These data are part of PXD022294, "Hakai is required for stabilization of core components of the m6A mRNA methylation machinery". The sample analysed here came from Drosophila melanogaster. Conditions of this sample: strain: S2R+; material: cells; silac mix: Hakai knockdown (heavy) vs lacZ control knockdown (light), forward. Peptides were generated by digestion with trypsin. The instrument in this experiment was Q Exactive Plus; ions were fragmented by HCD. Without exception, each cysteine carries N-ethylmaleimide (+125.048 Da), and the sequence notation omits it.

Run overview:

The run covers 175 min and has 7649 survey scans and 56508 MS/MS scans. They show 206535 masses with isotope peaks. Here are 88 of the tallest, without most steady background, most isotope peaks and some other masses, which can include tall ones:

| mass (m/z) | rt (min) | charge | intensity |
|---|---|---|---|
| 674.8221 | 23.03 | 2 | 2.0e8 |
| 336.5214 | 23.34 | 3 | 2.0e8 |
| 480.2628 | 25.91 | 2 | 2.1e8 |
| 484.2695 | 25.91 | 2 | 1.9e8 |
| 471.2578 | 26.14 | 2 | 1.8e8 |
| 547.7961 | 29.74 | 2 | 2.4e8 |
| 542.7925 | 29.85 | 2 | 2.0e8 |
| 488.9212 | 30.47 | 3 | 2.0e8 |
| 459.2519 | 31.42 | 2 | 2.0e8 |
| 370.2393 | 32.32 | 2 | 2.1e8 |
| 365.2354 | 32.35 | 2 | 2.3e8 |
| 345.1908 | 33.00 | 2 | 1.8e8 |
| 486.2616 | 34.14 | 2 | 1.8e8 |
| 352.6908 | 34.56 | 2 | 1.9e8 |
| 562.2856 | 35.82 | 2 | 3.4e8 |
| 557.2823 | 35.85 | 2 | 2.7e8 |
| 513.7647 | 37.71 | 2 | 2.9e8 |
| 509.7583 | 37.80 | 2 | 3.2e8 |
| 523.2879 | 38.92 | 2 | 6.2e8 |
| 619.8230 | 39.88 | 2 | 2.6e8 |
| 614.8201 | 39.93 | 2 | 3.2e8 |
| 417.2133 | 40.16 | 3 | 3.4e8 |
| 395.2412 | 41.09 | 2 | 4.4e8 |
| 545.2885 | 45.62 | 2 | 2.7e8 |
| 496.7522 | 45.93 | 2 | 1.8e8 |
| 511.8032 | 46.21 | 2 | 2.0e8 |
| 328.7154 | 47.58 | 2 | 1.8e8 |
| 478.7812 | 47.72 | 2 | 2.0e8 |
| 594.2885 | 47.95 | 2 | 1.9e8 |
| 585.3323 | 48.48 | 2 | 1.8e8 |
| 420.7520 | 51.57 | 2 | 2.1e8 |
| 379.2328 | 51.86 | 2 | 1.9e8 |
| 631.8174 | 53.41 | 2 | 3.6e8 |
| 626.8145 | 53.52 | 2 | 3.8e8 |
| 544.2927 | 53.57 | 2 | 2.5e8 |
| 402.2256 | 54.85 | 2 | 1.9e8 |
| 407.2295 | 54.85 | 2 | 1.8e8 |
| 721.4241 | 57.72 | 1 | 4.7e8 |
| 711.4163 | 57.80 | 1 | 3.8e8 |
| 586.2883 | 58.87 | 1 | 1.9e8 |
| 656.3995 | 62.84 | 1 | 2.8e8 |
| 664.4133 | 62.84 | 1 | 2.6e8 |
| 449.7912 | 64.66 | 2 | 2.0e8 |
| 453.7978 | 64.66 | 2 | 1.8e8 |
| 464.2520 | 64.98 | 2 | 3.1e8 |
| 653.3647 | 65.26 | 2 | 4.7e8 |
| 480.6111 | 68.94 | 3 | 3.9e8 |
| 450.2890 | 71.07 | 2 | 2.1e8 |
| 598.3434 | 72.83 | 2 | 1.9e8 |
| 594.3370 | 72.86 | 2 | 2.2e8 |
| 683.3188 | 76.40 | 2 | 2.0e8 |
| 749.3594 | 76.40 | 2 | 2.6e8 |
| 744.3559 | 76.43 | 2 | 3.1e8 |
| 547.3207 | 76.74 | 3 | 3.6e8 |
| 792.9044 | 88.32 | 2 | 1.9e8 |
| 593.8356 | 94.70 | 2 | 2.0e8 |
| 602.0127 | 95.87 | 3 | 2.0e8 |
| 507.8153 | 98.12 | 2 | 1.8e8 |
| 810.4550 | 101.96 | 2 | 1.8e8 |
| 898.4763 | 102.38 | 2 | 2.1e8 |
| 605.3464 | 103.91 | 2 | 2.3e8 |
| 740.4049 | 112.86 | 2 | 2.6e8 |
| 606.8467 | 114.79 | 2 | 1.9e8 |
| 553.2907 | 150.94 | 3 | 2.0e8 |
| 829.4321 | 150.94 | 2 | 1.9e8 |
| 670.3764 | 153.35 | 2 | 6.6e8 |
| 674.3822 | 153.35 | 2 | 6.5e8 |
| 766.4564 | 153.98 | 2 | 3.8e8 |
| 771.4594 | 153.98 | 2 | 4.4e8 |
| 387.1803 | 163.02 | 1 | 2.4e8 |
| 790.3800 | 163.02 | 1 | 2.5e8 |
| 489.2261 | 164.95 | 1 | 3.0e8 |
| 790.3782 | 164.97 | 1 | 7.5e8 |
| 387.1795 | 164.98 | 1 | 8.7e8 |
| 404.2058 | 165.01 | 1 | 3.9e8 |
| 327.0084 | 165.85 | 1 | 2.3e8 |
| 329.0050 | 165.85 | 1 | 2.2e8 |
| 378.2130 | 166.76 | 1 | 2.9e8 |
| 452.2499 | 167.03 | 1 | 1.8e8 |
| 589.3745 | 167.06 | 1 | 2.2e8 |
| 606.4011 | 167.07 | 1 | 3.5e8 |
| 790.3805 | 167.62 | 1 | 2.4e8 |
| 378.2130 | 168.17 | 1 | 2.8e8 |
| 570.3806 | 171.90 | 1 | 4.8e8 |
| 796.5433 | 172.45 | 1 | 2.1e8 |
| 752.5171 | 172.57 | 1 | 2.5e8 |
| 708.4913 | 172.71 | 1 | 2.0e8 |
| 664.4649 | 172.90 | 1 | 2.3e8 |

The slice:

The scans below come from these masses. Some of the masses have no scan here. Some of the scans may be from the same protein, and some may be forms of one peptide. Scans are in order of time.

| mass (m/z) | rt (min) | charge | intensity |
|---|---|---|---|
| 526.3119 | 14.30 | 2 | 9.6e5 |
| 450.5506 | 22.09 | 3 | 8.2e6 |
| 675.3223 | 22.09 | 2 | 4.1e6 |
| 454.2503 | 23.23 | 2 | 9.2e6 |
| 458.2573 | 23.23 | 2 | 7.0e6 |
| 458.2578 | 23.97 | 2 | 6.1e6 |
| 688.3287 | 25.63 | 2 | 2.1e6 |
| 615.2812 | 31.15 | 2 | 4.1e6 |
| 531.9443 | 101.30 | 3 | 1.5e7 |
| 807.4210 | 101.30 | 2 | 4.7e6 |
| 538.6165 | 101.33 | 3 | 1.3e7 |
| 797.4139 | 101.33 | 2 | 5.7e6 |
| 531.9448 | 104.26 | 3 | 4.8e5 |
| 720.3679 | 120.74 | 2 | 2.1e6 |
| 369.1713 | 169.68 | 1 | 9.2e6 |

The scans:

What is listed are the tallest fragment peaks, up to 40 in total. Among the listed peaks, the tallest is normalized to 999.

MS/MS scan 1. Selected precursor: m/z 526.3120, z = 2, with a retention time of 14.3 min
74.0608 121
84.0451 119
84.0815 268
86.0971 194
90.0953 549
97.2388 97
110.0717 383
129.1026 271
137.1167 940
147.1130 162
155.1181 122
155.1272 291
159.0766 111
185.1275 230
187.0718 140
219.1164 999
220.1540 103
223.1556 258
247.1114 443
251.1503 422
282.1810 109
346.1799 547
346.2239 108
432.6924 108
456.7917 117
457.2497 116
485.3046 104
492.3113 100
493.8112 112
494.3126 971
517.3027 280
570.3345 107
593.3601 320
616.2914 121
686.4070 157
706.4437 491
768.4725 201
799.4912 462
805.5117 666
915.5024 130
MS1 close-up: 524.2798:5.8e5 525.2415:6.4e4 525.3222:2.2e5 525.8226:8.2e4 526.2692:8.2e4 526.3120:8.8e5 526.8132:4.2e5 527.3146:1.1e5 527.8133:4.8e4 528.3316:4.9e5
Interpretation: K(+8)M(ox)VVLTSNK(+8), probability 85%
Source protein: LD07162p (vig, Q9V426)
Assigned peaks: imm. T (74.0608), imm. L/I (86.0971), y1-H2O (137.1167), y1 (155.1272), b2-CH4SO (220.1540), y4 (457.2497), precursor-CH4SO++ (494.3126), precursor-H2O++ (517.3027), y5 (570.3345), y7 (768.4725), y8 (915.5024)

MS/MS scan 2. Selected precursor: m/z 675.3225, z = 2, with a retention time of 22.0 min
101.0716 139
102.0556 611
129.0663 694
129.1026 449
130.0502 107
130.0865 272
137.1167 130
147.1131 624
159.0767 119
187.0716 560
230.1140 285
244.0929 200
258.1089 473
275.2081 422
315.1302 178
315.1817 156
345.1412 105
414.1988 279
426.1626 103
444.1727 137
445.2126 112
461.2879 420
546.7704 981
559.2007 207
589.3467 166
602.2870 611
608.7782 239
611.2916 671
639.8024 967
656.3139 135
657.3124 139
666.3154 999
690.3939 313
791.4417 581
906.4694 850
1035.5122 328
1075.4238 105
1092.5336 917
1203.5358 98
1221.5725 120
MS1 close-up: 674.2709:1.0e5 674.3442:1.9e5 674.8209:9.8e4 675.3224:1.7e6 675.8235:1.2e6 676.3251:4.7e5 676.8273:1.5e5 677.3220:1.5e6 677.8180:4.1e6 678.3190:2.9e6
Interpretation: AGEGEDTTQWKK, probability 99%
Source protein: LD07162p (vig, Q9V426)
Assigned peaks: a2 (101.0716), imm. E (102.0556), b2 (129.0663), y1-H2O (129.1026), y1-NH3 (130.0865), y1 (147.1131), int. GE-CO (159.0767), int. GE (187.0716), a3 (230.1140), int. GEG (244.0929), b3 (258.1089), y2 (275.2081), b4 (315.1302), int. WK (315.1817), b5-H2O (426.1626), b5 (444.1727), y3 (461.2879), y9++ (546.7704), b6 (559.2007), y4 (589.3467), y10-H2O++ (602.2870), y10++ (611.2916), y11++ (639.8024), precursor-H2O++ (666.3154), y5 (690.3939), y6 (791.4417), y7 (906.4694), y8 (1035.5122), y9 (1092.5336), b11 (1203.5358), y10 (1221.5725)

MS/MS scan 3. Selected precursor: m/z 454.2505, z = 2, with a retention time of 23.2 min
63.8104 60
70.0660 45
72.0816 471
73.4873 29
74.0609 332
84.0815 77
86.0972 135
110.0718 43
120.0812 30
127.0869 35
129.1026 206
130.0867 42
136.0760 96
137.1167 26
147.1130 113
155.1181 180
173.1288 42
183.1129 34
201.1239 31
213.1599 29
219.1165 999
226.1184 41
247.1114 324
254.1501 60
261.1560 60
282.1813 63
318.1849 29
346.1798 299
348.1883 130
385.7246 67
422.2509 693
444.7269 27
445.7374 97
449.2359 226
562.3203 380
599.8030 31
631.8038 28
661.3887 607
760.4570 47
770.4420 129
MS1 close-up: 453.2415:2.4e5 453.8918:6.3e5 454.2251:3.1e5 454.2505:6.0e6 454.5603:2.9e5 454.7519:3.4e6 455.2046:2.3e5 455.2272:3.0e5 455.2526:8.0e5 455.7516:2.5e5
Interpretation: M(ox)VVLTSNK, probability 99%
Source protein: LD07162p (vig, Q9V426)
Assigned peaks: imm. V (72.0816), imm. T (74.0609), imm. K-NH3 (84.0815), imm. L/I (86.0972), y1-H2O (129.1026), y1-NH3 (130.0867), y1 (147.1130), b2-CH4SO (183.1129), int. VL (213.1599), a2 (219.1165), b2 (247.1114), y2 (261.1560), b3-CH4SO (282.1813), a3 (318.1849), b3 (346.1798), y3 (348.1883), precursor-CH4SO++ (422.2509), precursor-NH3++ (445.7374), y4 (449.2359), y5 (562.3203), y6 (661.3887), y7 (760.4570)

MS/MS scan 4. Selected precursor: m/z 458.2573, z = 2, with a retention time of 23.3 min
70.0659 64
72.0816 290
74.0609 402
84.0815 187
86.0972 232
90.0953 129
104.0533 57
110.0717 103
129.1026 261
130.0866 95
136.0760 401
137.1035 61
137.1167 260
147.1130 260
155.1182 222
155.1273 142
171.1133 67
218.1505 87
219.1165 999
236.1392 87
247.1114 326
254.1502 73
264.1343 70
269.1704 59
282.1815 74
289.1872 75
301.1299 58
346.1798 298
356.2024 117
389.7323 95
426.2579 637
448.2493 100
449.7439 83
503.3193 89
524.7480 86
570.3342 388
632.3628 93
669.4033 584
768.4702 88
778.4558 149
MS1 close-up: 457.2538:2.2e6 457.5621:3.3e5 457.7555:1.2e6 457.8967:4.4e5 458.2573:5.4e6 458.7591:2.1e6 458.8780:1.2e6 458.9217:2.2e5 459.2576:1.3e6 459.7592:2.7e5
Compared with scan 3, the neutral mass is about 8.01 Da heavier. Shared peaks include that scan's b2 and b3. Moved by the same mass: scan 3's y1 to 155.1273, y2 to 269.1704, y3 to 356.2024, y5 to 570.3342, y6 to 669.4033.
Interpretation: M(ox)VVLTSNK(+8), probability 99%
Source protein: LD07162p (vig, Q9V426)
Assigned peaks: imm. V (72.0816), imm. T (74.0609), imm. L/I (86.0972), imm. M (104.0533), y1-H2O (137.1167), y1 (155.1273), a2 (219.1165), b2 (247.1114), y2 (269.1704), b3-CH4SO (282.1815), b3 (346.1798), y3 (356.2024), precursor-CH4SO++ (426.2579), precursor-NH3++ (449.7439), y5 (570.3342), y6 (669.4033), y7 (768.4702)

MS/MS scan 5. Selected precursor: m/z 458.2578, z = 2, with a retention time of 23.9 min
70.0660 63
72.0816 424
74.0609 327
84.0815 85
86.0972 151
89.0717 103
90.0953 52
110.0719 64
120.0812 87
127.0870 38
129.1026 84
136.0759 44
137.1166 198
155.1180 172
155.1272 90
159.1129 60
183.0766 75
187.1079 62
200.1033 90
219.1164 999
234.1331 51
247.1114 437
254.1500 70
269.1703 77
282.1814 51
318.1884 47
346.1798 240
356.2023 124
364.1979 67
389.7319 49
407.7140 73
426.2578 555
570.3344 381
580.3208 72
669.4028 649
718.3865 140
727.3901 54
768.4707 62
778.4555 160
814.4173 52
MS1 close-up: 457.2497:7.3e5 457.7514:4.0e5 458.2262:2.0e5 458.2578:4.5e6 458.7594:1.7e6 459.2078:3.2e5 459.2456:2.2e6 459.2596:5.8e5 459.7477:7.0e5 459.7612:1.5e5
Same precursor as scan 4. The peaks in common include that scan's b2, b3, y1, y2, y3, y5, y6 and y7.
Interpretation: M(ox)VVLTSNK(+8), probability 99%
Source protein: LD07162p (vig, Q9V426)
Assigned peaks: imm. V (72.0816), imm. T (74.0609), imm. L/I (86.0972), y1-H2O (137.1166), y1 (155.1272), a2 (219.1164), b2 (247.1114), y2 (269.1703), b3-CH4SO (282.1814), a3 (318.1884), b3 (346.1798), y3 (356.2023), precursor-CH4SO++ (426.2578), y5 (570.3344), y6 (669.4028), y7 (768.4707)

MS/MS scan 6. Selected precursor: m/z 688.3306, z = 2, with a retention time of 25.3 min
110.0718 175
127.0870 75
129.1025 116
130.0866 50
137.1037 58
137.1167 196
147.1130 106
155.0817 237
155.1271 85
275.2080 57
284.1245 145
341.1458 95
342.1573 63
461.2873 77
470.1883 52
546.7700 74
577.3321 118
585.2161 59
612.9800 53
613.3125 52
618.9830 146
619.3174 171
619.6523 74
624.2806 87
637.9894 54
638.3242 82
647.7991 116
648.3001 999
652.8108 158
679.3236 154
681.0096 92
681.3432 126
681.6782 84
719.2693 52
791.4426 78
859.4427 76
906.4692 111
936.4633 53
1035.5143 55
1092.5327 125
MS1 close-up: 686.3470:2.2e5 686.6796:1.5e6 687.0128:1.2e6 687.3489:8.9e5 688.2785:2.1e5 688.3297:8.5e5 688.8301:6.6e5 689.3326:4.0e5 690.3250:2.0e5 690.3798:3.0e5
Compared with scan 2, this peptide measures about 26.02 Da heavier. Shared peaks include that scan's y1, y2, y3, y6, y7, y8, y9 and y9++. Shifted by that mass: scan 2's b2 to 155.0817, b3 to 284.1245, b4 to 341.1458, b5 to 470.1883, b6 to 585.2161.
Interpretation: (+26)-AGEGEDTTQWKK, probability 75%
Source protein: LD07162p (vig, Q9V426), if the peptide is right
Assigned peaks: a2 (127.0870), y1-H2O (129.1025), y1-NH3 (130.0866), y1 (147.1130), b2 (155.0817), y2 (275.2080), b3 (284.1245), b4 (341.1458), y3 (461.2873), b5 (470.1883), y9++ (546.7700), b6 (585.2161), precursor-H2O++ (679.3236), y6 (791.4426), y7 (906.4692), y8 (1035.5143), y9 (1092.5327)

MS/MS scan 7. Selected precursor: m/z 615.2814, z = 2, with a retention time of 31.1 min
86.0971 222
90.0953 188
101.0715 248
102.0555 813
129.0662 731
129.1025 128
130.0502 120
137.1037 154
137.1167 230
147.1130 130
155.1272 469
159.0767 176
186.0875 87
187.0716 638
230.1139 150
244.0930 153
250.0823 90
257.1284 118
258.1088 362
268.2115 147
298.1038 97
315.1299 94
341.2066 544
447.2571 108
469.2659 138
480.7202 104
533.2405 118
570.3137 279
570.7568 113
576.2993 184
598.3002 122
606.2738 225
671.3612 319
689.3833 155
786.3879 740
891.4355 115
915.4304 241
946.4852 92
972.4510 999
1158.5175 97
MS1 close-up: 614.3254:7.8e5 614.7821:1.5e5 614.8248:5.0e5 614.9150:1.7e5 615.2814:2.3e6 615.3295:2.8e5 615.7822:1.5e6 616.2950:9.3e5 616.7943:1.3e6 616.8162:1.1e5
Against scan 2, this peptide measures about 120.08 Da lighter. Recurring here: that scan's b2, b3 and b4. Moved by the same mass: scan 2's y2 to 155.1272 (y1 here), y3 to 341.2066 (y2 here), y4 to 469.2659 (y3 here), y5 to 570.3137 (y4 here), y6 to 671.3612 (y5 here).
Interpretation: AGEGEDTTQWK(+8), probability 99%
Source protein: LD07162p (vig, Q9V426)
Assigned peaks: a2 (101.0715), imm. E (102.0555), b2 (129.0662), y1-H2O (137.1167), y1 (155.1272), int. GE-CO (159.0767), int. GE (187.0716), a3 (230.1139), int. GEG (244.0930), b3 (258.1088), b4 (315.1299), y2 (341.2066), y3 (469.2659), y4 (570.3137), y10-H2O++ (570.7568), precursor-H2O++ (606.2738), y5 (671.3612), y6 (786.3879), y7 (915.4304), y8 (972.4510), y10 (1158.5175)

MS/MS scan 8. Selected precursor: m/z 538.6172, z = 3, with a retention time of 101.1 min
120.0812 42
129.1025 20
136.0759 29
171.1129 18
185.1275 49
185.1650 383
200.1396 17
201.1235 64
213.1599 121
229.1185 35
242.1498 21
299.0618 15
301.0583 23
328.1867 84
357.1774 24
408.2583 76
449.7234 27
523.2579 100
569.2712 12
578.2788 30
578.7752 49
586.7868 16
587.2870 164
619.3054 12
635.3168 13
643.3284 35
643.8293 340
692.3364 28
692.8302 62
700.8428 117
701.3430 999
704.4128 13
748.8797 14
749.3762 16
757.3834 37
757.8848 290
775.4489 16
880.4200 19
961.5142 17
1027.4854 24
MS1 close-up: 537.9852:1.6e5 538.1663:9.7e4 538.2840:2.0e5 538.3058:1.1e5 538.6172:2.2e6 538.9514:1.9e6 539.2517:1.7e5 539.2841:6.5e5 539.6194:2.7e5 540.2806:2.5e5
Interpretation: VLDIQFNFNDGR(+10)R(+10), probability 99%
Source protein: LD07162p (vig, Q9V426)
Assigned peaks: imm. F (120.0812), y1 (185.1275), a2 (185.1650), int. LD-CO (201.1235), b2 (213.1599), int. LD (229.1185), int. IQ (242.1498), b3 (328.1867), int. DIQ (357.1774), y3 (408.2583), y7++ (449.7234), y8++ (523.2579), y9-H2O++ (578.2788), y9-NH3++ (578.7752), y9++ (587.2870), y10-NH3++ (635.3168), y10++ (643.8293), y11-H2O++ (692.3364), y11-NH3++ (692.8302), y11++ (701.3430), y12-H2O++ (748.8797), y12-NH3++ (749.3762), y12++ (757.8848)

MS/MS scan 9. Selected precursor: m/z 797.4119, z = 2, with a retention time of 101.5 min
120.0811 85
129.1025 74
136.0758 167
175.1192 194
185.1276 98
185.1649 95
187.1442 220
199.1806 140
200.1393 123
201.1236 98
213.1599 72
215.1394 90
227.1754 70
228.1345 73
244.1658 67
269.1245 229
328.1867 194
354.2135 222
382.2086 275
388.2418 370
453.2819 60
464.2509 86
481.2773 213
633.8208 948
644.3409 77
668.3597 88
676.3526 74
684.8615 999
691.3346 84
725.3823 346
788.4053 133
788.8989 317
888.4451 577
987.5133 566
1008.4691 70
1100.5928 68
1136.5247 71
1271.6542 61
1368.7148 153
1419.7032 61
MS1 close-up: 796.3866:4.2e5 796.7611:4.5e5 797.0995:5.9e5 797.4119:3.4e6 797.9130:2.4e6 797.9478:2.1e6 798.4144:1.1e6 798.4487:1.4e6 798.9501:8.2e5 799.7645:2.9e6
Compared with scan 8, the neutral mass is about 20.02 Da lighter. Recurring here: scan 8's b2 and b3. Moved by the same mass, divided by the ion's charge: scan 8's y3 to 388.2418, y10++ to 633.8208, y11++ to 691.3346.
Interpretation: VLDIQFNFNDGRR, probability 90%
Source protein: LD07162p (vig, Q9V426)
Assigned peaks: imm. F (120.0811), y1 (175.1192), a2 (185.1649), b2 (213.1599), b3 (328.1867), y3 (388.2418), y10++ (633.8208), y11++ (691.3346), precursor-H2O++ (788.4053), precursor-NH3++ (788.8989), y8-NH3 (1008.4691), y9-NH3 (1136.5247), b12 (1419.7032)

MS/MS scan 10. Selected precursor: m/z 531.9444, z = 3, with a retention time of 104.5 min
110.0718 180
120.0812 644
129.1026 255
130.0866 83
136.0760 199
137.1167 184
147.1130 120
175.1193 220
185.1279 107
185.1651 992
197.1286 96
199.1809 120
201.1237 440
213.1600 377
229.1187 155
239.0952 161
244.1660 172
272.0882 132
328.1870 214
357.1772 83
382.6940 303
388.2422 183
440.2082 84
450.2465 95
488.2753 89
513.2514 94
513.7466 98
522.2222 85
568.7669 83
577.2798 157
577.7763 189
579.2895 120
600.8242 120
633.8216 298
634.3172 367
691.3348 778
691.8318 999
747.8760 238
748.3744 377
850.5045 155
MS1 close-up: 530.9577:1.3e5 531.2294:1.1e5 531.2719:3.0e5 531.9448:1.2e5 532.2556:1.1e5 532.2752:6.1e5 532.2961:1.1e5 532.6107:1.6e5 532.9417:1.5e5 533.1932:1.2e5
Same neutral mass as scan 9, in a different charge state, but 3 min later. Shared peaks include scan 9's b2, b3, y1, y3, y10++ and y11++.
Interpretation: VLDIQFNFNDGRR, probability 99%
Source protein: LD07162p (vig, Q9V426)
Assigned peaks: imm. F (120.0812), y1 (175.1193), a2 (185.1651), int. LD-CO (201.1237), b2 (213.1600), int. LD (229.1187), b3 (328.1870), int. DIQ (357.1772), y6++ (382.6940), y3 (388.2422), y8++ (513.2514), y9-NH3++ (568.7669), y9++ (577.2798), y9++ isotope (577.7763), y10++ (633.8216), y10++ isotope (634.3172), y11++ (691.3348), y11++ isotope (691.8318), y12++ (747.8760), y12++ isotope (748.3744)

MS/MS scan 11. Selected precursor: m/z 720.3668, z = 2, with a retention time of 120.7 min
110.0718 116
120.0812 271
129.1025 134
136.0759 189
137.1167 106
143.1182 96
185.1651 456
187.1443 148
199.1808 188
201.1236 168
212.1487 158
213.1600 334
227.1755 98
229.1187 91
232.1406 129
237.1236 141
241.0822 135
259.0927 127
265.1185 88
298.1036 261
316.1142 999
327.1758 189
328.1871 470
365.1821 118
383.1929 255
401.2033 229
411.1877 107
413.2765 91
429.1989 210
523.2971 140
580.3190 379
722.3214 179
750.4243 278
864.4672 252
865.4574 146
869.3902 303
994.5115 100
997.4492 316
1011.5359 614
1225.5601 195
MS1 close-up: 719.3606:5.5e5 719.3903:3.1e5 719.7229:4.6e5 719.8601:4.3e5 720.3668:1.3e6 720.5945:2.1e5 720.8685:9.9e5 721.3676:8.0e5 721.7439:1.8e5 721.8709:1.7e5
Interpretation: VLDIQFNFNDGR at M+2, probability 99%
Source protein: LD07162p (vig, Q9V426)
Assigned peaks: imm. F (120.0812), a2 (185.1651), b2 (213.1600), y2 (232.1406), b3 (328.1871), y6 (722.3214), y7 (869.3902), y8 (997.4492), y10 (1225.5601)

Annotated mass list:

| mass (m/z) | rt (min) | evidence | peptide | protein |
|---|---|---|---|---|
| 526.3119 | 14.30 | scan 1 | K(+8)M(ox)VVLTSNK(+8) | vig |
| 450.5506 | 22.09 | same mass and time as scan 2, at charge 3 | AGEGEDTTQWKK | vig |
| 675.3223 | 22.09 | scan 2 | AGEGEDTTQWKK | vig |
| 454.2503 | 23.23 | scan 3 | M(ox)VVLTSNK | vig |
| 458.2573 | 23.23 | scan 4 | M(ox)VVLTSNK(+8) | vig |
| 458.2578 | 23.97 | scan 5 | M(ox)VVLTSNK(+8) | vig |
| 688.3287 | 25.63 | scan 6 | (+26)-AGEGEDTTQWKK (uncertain) | vig, if the peptide is right |
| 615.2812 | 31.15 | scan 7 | AGEGEDTTQWK(+8) | vig |
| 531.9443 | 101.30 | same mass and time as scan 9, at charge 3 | VLDIQFNFNDGRR | vig |
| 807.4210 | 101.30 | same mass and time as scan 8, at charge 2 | VLDIQFNFNDGR(+10)R(+10) | vig |
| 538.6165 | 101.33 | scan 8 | VLDIQFNFNDGR(+10)R(+10) | vig |
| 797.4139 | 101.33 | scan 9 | VLDIQFNFNDGRR | vig |
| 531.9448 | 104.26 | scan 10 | VLDIQFNFNDGRR | vig |
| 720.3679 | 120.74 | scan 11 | VLDIQFNFNDGR at M+2 | vig |
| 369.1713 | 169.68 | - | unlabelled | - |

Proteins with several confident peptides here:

- Scans 1, 2, 3, 4, 5, 7, 8, 9, 10 and 11: 6 peptides of LD07162p (vig, Q9V426). These scans cover residues 317-336 and 363-375 of its 490 residues. Scan 6 may belong here too.